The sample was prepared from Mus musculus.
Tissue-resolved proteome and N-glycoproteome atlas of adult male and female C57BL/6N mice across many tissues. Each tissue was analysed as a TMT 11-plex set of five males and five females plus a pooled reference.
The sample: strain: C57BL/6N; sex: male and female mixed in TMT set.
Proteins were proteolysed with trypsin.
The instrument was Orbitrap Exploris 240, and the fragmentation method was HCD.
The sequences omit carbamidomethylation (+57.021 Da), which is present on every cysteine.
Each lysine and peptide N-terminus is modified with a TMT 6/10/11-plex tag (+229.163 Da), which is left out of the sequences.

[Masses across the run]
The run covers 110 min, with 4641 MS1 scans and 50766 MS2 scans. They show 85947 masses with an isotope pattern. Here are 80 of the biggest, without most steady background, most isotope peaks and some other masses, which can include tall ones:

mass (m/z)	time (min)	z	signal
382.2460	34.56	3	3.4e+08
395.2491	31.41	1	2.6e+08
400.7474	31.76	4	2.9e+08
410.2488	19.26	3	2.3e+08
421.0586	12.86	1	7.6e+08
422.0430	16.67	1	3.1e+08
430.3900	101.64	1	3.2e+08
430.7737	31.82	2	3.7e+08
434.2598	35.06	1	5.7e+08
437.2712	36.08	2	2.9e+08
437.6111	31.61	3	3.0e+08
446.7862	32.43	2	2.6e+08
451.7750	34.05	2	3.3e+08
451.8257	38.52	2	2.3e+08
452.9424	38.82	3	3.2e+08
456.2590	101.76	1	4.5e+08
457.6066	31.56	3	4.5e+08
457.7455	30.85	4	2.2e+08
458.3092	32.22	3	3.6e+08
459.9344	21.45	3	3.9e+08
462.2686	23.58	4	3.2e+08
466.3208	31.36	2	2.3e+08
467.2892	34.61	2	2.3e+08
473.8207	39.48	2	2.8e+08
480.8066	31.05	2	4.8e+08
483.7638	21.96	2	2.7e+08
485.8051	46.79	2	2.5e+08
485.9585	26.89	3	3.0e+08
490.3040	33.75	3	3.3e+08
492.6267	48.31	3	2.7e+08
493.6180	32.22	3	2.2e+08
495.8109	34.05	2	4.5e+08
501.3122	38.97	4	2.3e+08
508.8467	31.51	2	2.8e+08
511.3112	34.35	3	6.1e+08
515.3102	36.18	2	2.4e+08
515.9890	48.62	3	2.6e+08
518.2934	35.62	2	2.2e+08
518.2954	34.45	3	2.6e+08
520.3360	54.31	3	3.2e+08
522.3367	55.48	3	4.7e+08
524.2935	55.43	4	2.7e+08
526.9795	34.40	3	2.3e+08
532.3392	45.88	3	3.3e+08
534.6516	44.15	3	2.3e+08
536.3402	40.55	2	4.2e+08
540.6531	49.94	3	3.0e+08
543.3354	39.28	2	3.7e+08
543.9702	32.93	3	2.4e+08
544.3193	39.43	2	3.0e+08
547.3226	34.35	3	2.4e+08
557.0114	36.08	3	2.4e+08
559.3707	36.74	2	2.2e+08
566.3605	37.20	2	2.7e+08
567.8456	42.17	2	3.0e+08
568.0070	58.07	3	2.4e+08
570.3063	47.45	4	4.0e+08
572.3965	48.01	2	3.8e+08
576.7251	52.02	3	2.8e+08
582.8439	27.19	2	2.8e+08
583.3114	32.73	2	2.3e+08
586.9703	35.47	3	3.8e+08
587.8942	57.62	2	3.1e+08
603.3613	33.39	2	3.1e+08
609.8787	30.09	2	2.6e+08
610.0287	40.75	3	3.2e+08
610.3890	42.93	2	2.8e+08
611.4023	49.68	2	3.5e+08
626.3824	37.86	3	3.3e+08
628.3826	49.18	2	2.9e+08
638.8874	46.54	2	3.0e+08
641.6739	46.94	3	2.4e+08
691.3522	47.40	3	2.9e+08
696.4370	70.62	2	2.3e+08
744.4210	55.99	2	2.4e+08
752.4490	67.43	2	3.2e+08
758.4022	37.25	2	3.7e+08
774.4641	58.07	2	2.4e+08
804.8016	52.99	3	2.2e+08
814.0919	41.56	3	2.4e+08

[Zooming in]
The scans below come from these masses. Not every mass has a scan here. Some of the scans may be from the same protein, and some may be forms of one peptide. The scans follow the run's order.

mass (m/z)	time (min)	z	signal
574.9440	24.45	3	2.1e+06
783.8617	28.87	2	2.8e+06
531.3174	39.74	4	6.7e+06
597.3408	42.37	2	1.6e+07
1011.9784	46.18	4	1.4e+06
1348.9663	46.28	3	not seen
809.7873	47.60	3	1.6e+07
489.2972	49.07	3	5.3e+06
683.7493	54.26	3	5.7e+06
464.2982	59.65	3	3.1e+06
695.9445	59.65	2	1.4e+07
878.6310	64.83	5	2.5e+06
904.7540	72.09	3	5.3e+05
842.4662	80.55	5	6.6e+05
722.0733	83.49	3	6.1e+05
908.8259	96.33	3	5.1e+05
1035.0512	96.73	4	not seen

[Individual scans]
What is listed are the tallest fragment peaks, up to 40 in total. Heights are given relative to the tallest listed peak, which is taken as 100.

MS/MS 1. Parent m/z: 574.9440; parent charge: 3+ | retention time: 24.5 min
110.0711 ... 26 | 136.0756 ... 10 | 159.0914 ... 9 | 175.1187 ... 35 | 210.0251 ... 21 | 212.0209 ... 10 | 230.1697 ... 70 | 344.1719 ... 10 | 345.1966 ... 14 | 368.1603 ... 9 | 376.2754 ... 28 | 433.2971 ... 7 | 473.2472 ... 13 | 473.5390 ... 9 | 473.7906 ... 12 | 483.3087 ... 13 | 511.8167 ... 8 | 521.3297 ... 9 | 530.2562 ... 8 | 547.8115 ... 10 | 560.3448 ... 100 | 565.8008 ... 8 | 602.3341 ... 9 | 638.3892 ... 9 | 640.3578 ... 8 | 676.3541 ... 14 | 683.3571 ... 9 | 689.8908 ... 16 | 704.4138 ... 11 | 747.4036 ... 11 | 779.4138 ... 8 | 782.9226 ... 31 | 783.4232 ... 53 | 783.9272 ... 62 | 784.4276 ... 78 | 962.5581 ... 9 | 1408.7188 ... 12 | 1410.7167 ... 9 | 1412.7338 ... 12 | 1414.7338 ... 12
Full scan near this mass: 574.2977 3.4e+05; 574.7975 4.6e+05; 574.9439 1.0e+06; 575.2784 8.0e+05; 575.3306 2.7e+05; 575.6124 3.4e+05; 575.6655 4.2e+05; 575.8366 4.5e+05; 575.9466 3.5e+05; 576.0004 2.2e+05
Fragment matches: Imm-W (159.09) | y1 (175.12) | cleaved tag (230.17) | b4 (602.33)
Assignment: SAVDNCQDSWRR
Reliability: uncertain, 60%
Other contenders: none

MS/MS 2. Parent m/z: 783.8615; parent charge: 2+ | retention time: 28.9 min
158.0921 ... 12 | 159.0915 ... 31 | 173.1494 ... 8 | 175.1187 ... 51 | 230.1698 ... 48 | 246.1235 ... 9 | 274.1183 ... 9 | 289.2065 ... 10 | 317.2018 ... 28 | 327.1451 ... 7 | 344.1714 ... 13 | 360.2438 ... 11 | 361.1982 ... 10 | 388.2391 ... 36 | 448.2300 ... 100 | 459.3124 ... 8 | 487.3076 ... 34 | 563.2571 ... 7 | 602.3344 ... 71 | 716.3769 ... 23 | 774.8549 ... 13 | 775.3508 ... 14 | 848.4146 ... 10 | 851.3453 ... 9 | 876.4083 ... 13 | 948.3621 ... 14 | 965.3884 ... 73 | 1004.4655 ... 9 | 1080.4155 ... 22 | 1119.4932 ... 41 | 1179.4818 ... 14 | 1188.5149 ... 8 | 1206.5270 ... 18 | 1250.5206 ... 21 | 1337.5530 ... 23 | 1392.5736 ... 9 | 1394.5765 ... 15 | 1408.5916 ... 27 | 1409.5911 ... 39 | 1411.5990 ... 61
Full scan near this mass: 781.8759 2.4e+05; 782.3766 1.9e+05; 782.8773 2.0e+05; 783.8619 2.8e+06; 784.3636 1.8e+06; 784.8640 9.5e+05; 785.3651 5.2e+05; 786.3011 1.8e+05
Fragment matches: y1-NH3 (158.09) | Imm-W (159.09) | y1 (175.12) | cleaved tag (230.17) | int. SW-CO (246.12) | int. SW (274.12) | a1 (289.21) | b1 (317.20) | y2-NH3 (344.17) | a2 (360.24) | y2 (361.20) | b2 (388.24) | y3 (448.23) | a3 (459.31) | b3 (487.31) | y4 (563.26) | b4 (602.33) | b5 (716.38) | precursor-H2O^2 (774.85) | precursor-NH3^2 (775.35) | a6 (848.41) | y6 (851.35) | b6 (876.41) | y7-NH3 (948.36) | y7 (965.39) | b7 (1004.47) | y8 (1080.42) | b8 (1119.49) | y9 (1179.48) | b9-H2O (1188.51) | b9 (1206.53) | y10 (1250.52)
Assignment: SAVDNCQDSWR
Reliability: secure, 99%
Other contenders: none

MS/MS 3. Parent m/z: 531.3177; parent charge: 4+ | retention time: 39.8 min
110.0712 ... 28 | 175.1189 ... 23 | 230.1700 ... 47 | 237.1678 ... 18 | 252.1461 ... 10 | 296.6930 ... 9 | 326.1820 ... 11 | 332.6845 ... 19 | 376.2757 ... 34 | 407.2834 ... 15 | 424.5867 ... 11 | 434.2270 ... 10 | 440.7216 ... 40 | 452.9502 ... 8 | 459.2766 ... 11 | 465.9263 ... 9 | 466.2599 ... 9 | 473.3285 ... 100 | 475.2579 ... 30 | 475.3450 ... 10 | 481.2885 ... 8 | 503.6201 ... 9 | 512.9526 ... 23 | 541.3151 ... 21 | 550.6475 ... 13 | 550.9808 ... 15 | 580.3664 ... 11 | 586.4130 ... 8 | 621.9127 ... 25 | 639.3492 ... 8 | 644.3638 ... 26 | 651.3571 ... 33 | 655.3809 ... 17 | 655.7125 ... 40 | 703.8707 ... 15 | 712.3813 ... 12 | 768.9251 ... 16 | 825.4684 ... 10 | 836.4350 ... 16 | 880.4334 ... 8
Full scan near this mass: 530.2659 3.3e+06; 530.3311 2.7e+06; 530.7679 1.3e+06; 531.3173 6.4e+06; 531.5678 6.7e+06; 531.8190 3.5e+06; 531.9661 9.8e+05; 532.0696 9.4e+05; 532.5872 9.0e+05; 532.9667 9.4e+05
Fragment matches: cleaved tag (230.17) | y2^2 (237.17) | b3^2 (332.68) | y1 (376.28) | b5^2 (440.72) | y2 (473.33) | b8^3 (475.26) | b9^3 (512.95) | b10^3 (550.65) | b10^3 iso1 (550.98) | y3 (586.41) | y7^2 (621.91) | b7-NH3^2 (639.35) | b8-NH3^2 (703.87) | b8^2 (712.38) | b9^2 (768.93) | b10^2 (825.47) | b5 (880.43)
Assignment: YRDTDGKELLPK
Reliability: secure, 99%
Other contenders: none

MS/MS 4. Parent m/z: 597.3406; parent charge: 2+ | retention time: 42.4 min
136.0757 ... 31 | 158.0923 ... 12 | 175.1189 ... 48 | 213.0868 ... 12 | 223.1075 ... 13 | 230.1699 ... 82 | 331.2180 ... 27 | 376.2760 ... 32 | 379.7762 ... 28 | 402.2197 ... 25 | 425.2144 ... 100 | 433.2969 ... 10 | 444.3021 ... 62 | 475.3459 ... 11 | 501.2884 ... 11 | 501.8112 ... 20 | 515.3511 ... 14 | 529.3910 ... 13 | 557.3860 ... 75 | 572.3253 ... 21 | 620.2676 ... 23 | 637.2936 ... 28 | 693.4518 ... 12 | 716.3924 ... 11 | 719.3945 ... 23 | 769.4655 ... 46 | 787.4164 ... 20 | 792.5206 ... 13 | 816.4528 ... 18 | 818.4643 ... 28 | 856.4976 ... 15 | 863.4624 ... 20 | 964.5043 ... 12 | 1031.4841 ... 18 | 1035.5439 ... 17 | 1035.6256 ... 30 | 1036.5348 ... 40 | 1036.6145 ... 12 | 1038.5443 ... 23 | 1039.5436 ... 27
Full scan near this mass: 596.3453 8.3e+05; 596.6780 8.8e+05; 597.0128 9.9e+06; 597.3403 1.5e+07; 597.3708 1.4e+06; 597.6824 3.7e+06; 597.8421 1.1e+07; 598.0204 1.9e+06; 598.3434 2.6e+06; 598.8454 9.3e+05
Fragment matches: Imm-Y (136.08) | y1-NH3 (158.09) | y1 (175.12) | int. PD (213.09) | cleaved tag (230.17) | b1 (331.22) | y3 (425.21) | b2 (444.30) | a3 (529.39) | b3 (557.39) | y5-NH3 (620.27) | y5 (637.29) | b5 (769.47) | b6 (856.50) | y7 (863.46)
Assignment: TLIPDSYR
Reliability: secure, 99%
Other contenders: none
Apparently also in the isolation window: GDVAFVK (2+), giving y1 (376.28) | b2 (402.22) | y2 (475.35) | b3 (501.29) | b4 (572.33) | y4 (693.45) | b5 (719.39) | y5 (792.52) | b6 (818.46)

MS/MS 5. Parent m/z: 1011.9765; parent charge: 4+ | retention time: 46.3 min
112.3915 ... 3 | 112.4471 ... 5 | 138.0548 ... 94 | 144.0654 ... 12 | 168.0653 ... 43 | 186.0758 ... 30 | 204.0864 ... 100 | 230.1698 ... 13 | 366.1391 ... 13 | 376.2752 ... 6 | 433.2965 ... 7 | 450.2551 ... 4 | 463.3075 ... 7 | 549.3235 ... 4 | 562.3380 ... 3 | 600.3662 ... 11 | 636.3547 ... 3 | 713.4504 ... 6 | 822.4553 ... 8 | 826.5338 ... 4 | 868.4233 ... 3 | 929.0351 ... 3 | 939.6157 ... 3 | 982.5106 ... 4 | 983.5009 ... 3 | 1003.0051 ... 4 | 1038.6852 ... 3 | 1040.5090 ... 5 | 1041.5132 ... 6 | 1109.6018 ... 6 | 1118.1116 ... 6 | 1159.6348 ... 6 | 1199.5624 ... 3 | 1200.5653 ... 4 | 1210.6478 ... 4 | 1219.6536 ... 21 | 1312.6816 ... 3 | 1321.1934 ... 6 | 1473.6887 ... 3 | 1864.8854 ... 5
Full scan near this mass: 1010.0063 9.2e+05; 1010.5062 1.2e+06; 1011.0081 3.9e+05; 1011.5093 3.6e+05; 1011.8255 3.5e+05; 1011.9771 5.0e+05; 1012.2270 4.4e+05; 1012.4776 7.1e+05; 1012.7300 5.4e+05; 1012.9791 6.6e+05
Fragment matches: HexNAc fragment oxonium (138.05) | HexNAc fragment oxonium (144.07) | HexNAc-2H2O oxonium (168.07) | HexNAc-H2O oxonium (186.08) | HexNAc oxonium (204.09) | cleaved tag (230.17) | HexHexNAc oxonium (366.14) | y1 (376.28) | y2 (463.31) | y3 (600.37) | y4 (713.45) | y5 (826.53) | y6 (939.62) | y7 (1038.69) | Y0^2 (1118.11) | Y1^2 (1219.65) | Y2^2 (1321.19)
Assignment: FTCNQTTDVIIIHSK with an N-glycan of about 1810 Da, composition not settled
Reliability: probable, 90%
Other contenders: none

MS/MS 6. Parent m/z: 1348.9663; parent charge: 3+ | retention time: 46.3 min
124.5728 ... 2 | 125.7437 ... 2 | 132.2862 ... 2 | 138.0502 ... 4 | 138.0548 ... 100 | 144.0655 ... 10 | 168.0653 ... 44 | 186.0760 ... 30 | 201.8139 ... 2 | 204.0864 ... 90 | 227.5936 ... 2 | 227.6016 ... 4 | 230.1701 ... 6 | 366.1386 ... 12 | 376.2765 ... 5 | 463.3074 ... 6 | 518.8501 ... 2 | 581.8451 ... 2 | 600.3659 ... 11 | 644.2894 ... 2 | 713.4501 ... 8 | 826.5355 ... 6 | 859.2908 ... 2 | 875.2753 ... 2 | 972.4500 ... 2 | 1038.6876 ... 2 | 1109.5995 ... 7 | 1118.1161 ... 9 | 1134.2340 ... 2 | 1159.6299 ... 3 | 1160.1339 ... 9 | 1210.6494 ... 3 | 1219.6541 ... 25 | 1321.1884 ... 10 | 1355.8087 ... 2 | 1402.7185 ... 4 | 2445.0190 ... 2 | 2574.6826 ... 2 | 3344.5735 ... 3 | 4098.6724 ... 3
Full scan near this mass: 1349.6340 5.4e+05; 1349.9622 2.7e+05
Fragment matches: HexNAc fragment oxonium (138.05) | HexNAc fragment oxonium (144.07) | HexNAc-2H2O oxonium (168.07) | HexNAc-H2O oxonium (186.08) | HexNAc oxonium (204.09) | cleaved tag (230.17) | HexHexNAc oxonium (366.14) | y1 (376.28) | y2 (463.31) | y3 (600.37) | y4 (713.45) | y5 (826.54) | y7 (1038.69) | Y0^2 (1118.12) | Y1^2 (1219.65) | Y2^2 (1321.19) | y10 (1355.81)
Assignment: FTCNQTTDVIIIHSK, glycosylated (about 1810 Da of glycan, composition uncertain)
Reliability: probable, 90%
Other contenders: none

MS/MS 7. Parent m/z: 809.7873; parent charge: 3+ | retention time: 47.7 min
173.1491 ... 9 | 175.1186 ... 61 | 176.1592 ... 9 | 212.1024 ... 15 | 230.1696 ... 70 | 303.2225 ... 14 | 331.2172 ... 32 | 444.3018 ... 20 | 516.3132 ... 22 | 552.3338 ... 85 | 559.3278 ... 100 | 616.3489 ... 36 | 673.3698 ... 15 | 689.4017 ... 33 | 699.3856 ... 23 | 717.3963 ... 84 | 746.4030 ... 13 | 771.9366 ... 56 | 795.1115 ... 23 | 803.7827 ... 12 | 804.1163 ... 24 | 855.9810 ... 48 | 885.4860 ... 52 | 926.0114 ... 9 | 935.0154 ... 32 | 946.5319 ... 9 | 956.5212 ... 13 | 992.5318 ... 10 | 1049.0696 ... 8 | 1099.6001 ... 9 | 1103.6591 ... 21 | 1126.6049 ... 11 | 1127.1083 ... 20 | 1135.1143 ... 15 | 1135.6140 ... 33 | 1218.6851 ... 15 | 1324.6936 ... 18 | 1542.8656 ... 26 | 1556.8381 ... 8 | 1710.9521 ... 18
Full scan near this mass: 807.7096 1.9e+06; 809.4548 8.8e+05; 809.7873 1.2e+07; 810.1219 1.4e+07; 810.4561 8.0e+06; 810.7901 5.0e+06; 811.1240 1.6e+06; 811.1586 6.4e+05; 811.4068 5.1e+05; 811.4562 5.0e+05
Fragment matches: y1 (175.12) | int. PN (212.10) | cleaved tag (230.17) | a1 (303.22) | b1 (331.22) | b2 (444.30) | y4 (516.31) | y7^2 (552.33) | b3 (559.33) | b4 (616.35) | a5 (689.40) | b5-H2O (699.39) | b5 (717.40) | y6 (746.40) | y11^2 (771.94) | precursor-H2O^3 (803.78) | precursor-NH3^3 (804.12) | y13^2 (855.98) | b7 (885.49) | y15-H2O^2 (926.01) | y15^2 (935.02) | b14^2 (956.52) | y16^2 (992.53) | y17^2 (1049.07) | y7 (1103.66) | y8 (1218.69) | b11 (1324.69) | y11 (1542.87) | y13 (1710.95)
Assignment: TLDGTPAPNIDKTELVER
Reliability: secure, 99%
Other contenders: none

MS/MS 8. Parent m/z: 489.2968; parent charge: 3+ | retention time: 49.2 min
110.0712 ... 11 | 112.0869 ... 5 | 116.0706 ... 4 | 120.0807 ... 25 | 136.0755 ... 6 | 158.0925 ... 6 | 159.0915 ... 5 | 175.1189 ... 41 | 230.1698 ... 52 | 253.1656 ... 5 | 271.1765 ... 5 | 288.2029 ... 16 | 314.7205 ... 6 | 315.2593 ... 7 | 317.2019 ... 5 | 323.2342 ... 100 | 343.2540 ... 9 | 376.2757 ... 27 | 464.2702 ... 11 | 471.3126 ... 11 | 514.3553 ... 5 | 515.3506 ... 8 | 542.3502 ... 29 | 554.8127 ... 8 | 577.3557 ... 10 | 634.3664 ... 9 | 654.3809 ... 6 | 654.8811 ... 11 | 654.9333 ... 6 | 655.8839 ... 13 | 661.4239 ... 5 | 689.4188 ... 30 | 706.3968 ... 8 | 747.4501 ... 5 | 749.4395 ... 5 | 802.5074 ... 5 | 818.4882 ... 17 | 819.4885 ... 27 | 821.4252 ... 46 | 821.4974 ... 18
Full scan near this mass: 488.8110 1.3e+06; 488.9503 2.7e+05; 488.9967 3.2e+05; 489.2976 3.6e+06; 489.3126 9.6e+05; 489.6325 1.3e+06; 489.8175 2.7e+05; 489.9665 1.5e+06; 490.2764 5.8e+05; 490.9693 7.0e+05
Fragment matches: Imm-R-NH3 (112.09) | Imm-F (120.08) | cleaved tag (230.17) | y3-NH3^2 (314.72) | b1 (317.20) | y3^2 (323.23) | y1 (376.28) | b2 (464.27) | y2-NH3 (515.35) | b3 (577.36) | b4 (706.40) | b5 (821.43)
Assignment: SFLEDIRK
Reliability: secure, 99%
Other contenders: none

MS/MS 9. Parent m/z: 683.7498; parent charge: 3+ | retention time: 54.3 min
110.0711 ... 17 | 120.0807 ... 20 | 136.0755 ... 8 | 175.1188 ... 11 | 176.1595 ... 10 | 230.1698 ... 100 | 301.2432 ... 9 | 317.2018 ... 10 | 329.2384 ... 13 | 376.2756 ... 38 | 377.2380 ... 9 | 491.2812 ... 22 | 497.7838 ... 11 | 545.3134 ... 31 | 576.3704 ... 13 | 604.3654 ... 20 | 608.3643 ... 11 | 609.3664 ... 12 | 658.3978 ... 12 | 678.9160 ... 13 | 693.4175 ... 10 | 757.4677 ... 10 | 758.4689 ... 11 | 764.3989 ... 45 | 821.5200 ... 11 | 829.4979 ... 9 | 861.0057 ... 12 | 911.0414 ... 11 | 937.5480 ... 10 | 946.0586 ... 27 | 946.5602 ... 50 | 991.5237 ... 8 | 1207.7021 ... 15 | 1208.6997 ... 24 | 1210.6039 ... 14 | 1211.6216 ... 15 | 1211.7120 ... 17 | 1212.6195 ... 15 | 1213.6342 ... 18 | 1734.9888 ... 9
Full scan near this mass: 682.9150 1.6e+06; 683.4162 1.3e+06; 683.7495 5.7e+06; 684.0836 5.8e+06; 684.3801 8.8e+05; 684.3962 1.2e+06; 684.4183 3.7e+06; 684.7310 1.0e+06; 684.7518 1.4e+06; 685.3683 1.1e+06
Fragment matches: cleaved tag (230.17) | a1 (301.24) | b1 (329.24) | y1 (376.28) | b9^2 (678.92) | y4 (693.42) | y12^2 (861.01)
Assignment: VVGAQSLKDMVSK
Reliability: probable, 90%
Other contenders: none

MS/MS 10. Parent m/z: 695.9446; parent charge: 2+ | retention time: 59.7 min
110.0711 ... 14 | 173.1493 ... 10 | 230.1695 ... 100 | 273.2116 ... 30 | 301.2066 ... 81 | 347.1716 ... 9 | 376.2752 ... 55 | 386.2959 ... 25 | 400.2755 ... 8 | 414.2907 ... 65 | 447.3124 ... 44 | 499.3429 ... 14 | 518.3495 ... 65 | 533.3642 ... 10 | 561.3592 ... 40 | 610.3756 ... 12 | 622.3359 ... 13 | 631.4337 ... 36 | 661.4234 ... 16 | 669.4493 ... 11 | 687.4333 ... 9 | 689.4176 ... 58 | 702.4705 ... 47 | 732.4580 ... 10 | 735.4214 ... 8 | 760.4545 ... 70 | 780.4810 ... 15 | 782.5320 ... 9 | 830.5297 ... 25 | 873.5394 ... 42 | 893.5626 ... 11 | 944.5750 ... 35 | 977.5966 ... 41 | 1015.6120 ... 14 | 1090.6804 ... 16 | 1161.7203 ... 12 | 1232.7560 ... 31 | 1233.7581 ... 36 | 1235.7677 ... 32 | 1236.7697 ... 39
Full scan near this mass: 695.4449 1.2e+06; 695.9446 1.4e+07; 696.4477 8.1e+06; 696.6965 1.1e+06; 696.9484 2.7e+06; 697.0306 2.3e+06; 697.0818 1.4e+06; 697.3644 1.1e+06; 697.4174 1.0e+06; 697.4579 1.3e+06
Fragment matches: cleaved tag (230.17) | a1 (273.21) | b1 (301.21) | int. FQA (347.17) | y1 (376.28) | a2 (386.30) | b2 (414.29) | y2 (447.31) | y3 (518.35) | a3 (533.36) | b3 (561.36) | y4 (631.43) | a4 (661.42) | precursor-NH3^2 (687.43) | b4 (689.42) | y5 (702.47) | a5 (732.46) | b5 (760.45) | y6 (830.53) | b6 (873.54) | b7 (944.58) | y7 (977.60) | b8 (1015.61) | y8 (1090.68)
Assignment: AIFQAIAAK
Reliability: secure, 99%
Other contenders: none

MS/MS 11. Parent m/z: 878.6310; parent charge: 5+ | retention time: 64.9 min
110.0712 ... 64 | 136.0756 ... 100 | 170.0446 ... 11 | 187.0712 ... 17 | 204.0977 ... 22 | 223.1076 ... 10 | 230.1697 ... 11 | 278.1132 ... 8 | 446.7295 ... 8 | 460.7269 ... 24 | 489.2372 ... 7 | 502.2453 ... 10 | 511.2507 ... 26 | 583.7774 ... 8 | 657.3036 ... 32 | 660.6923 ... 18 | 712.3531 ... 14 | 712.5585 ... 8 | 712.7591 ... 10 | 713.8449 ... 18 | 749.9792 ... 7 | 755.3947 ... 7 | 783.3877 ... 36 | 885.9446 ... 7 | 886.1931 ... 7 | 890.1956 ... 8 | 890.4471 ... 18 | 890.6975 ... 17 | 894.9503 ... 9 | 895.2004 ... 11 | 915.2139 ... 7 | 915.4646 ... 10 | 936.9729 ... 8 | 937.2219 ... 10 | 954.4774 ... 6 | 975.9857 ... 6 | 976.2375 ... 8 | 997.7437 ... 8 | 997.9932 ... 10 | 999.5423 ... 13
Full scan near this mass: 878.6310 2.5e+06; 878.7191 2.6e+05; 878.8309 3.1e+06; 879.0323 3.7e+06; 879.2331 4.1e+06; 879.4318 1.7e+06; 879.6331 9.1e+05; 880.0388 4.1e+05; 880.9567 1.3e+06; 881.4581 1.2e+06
Fragment matches: Imm-H (110.07) | Imm-Y (136.08) | y2-NH3 (187.07) | y2 (204.10) | cleaved tag (230.17) | int. YN (278.11) | b6^2 (460.73) | b7-H2O^2 (502.25) | b7^2 (511.25) | b8-H2O^2 (583.78) | b9^2 (657.30) | b4 (712.35) | b10^2 (713.84) | a5 (755.39) | b5 (783.39) | b13^2 (999.54)
Assignment: DYFGAHTYELLTKPGEFIHTNWTGHGGSVSSSSYNA
Reliability: uncertain, 60%
Other contenders: none

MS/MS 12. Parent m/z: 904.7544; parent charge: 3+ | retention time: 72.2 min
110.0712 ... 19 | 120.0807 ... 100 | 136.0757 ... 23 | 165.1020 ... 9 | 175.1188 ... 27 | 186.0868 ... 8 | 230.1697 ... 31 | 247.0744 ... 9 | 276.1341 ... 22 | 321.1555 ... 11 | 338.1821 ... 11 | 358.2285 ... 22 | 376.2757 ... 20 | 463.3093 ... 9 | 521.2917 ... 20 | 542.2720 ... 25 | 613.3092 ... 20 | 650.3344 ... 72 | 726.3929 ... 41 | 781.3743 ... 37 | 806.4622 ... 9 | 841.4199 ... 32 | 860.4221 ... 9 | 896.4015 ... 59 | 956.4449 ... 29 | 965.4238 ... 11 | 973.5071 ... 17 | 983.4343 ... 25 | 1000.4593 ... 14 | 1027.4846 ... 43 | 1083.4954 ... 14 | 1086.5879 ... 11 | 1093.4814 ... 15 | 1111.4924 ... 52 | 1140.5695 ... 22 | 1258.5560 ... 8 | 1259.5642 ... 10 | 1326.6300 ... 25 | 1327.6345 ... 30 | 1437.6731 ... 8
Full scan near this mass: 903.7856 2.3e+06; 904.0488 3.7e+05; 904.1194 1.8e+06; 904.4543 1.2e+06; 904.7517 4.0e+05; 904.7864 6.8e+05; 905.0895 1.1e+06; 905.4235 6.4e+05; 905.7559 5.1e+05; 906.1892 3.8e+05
Fragment matches: Imm-F (120.08) | Imm-Y (136.08) | y1 (175.12) | int. QG (186.09) | cleaved tag (230.17) | int. MD (247.07) | int. QF (276.13) | y2-NH3 (321.16) | y2 (338.18) | b1 (358.23) | b2 (521.29) | y4 (542.27) | y5 (613.31) | b3 (650.33) | y6 (726.39) | b4 (781.37) | y7 (841.42) | b5 (896.40) | y8 (956.44) | b6-H2O (965.42) | b6 (983.43) | y9 (1027.48) | a7 (1083.50) | b7-H2O (1093.48) | b7 (1111.49) | y10 (1140.57) | b8 (1258.56) | b8 iso1 (1259.56) | y12 (1326.63) | y12 iso1 (1327.63) | y13-NH3 (1437.67)
Assignment: QYEMDSQFQGELADDLAGFYR
Reliability: secure, 99%
Other contenders: none

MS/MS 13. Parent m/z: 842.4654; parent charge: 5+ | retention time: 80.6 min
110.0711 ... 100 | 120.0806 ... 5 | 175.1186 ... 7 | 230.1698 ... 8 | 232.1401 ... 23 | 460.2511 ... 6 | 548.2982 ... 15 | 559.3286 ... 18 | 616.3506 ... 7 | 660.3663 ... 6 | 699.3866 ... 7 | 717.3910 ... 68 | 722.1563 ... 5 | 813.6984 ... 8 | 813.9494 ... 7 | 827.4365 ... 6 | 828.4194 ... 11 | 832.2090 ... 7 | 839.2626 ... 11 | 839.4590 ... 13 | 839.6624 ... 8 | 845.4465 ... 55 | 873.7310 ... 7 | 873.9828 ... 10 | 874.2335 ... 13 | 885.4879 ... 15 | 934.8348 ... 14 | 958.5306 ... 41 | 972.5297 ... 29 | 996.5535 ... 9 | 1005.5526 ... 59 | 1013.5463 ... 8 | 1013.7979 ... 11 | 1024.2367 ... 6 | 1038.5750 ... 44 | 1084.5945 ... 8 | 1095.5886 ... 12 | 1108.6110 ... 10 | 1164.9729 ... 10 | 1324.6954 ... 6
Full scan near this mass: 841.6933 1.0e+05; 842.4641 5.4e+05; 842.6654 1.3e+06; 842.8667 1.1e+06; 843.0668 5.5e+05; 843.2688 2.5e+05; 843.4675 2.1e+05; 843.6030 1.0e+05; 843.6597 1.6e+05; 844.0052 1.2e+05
Against scan 7, this peptide measures about 1780.95 Da heavier. Recurring here: that scan's b3, b4, b5, b7, b11 and y1.
Fragment matches: Imm-H (110.07) | y1 (175.12) | cleaved tag (230.17) | y2 (232.14) | y4 (460.25) | y10^2 (548.30) | b3 (559.33) | b4 (616.35) | y6 (660.37) | b5-H2O (699.39) | b5 (717.39) | y8-H2O (827.44) | y8-NH3 (828.42) | y8 (845.45) | b7 (885.49) | b21^3 (934.83) | y9 (958.53) | b22^3 (972.53) | b23^3 (1005.55) | b24^3 (1038.58) | y10 (1095.59) | y27^3 (1108.61) | b11 (1324.70)
Assignment: TLDGTPAPNIDKTELVERTEYLVVHLQGSLVEGR
Reliability: probable, 90%
Other contenders: none

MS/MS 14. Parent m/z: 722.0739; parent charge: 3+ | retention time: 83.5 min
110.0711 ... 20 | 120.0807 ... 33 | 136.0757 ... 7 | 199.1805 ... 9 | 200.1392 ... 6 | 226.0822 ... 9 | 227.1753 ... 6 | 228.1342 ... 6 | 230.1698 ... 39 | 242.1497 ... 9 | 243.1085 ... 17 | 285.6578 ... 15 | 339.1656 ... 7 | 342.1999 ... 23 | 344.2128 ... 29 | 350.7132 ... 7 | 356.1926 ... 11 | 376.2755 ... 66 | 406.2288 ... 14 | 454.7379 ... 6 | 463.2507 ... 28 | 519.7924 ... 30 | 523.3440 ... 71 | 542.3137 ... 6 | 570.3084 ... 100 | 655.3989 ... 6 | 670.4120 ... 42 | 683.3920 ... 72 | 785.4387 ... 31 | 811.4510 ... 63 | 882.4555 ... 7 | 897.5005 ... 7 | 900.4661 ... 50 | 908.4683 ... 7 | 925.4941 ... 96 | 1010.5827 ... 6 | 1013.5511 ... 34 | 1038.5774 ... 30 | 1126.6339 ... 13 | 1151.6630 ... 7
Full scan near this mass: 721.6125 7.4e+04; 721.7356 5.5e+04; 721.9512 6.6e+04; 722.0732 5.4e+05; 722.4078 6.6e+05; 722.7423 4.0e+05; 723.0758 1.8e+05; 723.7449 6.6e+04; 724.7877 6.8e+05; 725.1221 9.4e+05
Fragment matches: Imm-F (120.08) | int. LL-CO (199.18) | int. NL-CO (200.14) | int. LL (227.18) | int. NL (228.13) | cleaved tag (230.17) | int. LQ (242.15) | int. QN (243.11) | int. LLD (342.20) | b1 (344.21) | int. LQN (356.19) | y1 (376.28) | y2 (523.34) | a3 (542.31) | b3 (570.31) | a4 (655.40) | y3 (670.41) | b4 (683.39) | y4 (785.44) | b5 (811.45) | y5-H2O (882.46) | a6 (897.50) | y5 (900.47) | b6-NH3 (908.47) | b6 (925.49) | a7 (1010.58) | y6 (1013.55) | b7 (1038.58) | y7 (1126.63) | b8 (1151.66)
Assignment: NPELQNLLLDDFFK
Reliability: secure, 99%
Other contenders: none

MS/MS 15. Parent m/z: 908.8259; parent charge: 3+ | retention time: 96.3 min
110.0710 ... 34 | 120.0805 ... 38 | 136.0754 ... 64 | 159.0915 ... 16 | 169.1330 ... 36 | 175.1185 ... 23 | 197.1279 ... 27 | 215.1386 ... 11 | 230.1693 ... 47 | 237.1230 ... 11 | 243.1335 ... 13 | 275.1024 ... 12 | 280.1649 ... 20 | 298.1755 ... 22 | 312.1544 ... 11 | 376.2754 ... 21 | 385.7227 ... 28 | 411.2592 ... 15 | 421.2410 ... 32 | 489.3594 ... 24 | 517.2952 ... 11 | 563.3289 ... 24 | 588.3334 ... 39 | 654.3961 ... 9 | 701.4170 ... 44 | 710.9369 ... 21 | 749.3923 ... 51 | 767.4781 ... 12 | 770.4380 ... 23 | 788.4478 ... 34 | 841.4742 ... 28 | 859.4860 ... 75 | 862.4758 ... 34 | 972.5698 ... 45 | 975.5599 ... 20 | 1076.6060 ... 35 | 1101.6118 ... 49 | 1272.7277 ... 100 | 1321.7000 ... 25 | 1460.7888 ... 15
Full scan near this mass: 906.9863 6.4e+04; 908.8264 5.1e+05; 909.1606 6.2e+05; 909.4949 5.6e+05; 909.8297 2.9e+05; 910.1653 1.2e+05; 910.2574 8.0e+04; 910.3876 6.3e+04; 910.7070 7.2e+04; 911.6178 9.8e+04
Fragment matches: Imm-F (120.08) | Imm-Y (136.08) | Imm-W (159.09) | int. PV-CO (169.13) | y1 (175.12) | int. PV (197.13) | int. TL (215.14) | cleaved tag (230.17) | int. LE (243.13) | int. PVT-H2O (280.16) | int. PVT (298.18) | int. PVTL (411.26) | b2 (517.30) | y5 (563.33) | b3 (588.33) | b4 (701.42) | y7 (749.39) | b5-H2O (770.44) | b5 (788.45) | b6-H2O (841.47) | b6 (859.49) | y8 (862.48) | b7 (972.57) | y9 (975.56) | y10 (1076.61) | b8 (1101.61) | y12 (1272.73) | b10 (1321.70) | y14 (1460.79)
Assignment: WTAISALEYGMPVTLIGEAVFAR
Reliability: secure, 99%
Other contenders: none

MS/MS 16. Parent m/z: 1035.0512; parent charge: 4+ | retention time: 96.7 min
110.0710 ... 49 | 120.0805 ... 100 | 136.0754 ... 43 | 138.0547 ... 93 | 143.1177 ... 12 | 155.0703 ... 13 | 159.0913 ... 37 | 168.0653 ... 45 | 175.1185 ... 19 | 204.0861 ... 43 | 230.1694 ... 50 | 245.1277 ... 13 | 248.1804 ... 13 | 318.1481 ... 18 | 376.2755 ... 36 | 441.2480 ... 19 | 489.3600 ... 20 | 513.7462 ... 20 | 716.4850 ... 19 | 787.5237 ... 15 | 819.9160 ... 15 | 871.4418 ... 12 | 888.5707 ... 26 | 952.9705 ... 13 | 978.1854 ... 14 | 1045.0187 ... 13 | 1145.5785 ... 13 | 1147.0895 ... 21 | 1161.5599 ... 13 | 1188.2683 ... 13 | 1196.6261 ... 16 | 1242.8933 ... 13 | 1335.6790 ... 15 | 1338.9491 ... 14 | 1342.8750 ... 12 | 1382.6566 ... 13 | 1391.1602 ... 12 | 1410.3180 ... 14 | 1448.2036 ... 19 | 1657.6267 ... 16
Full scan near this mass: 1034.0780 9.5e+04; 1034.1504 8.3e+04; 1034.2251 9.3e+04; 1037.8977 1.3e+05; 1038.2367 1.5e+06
Fragment matches: Imm-H (110.07) | Imm-F (120.08) | Imm-W (159.09) | cleaved tag (230.17) | y1 (376.28) | y2 (489.36) | b7^2 (513.75) | y4 (716.49) | y5 (787.52) | y6 (888.57) | b13^2 (1045.02) | b19-NH3^2 (1382.66) | b19^2 (1391.16)
Assignment: HEEMAQAFEEWNKTELDSFLIEITANILK
Reliability: probable, 90%
Other contenders: none

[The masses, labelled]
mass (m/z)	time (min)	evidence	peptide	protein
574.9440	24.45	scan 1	SAVDNCQDSWRR (uncertain)	Pgd, if the peptide is right
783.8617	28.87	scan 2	SAVDNCQDSWR	Pgd
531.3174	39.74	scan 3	YRDTDGKELLPK	Pgd
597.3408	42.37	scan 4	TLIPDSYR	Anpep
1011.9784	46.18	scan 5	FTCNQTTDVIIIHSK, glycosylated (about 1810 Da of glycan, composition uncertain)	Anpep
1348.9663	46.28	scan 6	FTCNQTTDVIIIHSK plus an N-glycan near 1810 Da; its composition is open	Anpep
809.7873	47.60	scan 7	TLDGTPAPNIDKTELVER	Anpep
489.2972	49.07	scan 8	SFLEDIRK	Pgd
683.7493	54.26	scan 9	VVGAQSLKDMVSK	Pgd
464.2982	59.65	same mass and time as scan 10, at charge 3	AIFQAIAAK	Pgd
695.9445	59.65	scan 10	AIFQAIAAK	Pgd
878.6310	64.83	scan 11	DYFGAHTYELLTKPGEFIHTNWTGHGGSVSSSSYNA (uncertain)	Pgd, if the peptide is right
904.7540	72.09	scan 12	QYEMDSQFQGELADDLAGFYR	Anpep
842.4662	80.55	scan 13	TLDGTPAPNIDKTELVERTEYLVVHLQGSLVEGR	Anpep
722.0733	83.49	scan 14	NPELQNLLLDDFFK	Pgd
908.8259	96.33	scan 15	WTAISALEYGMPVTLIGEAVFAR	Pgd
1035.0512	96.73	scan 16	HEEMAQAFEEWNKTELDSFLIEITANILK	Pgd

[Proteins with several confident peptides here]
- Scans 2, 3, 8, 9, 10, 14, 15 and 16: 8 peptides of 6-phosphogluconate dehydrogenase, decarboxylating (Pgd, Q9DCD0). These scans cover residues 52-64, 155-163, 213-253, 266-288, 318-325 and 383-407 of its 483 residues. Scans 1 and 11 may belong here too.
- Scans 4, 5, 6, 7, 12 and 13: 5 peptides of Aminopeptidase N (Anpep, P97449). These scans cover residues 79-86, 111-125 and 141-195 of its 966 residues.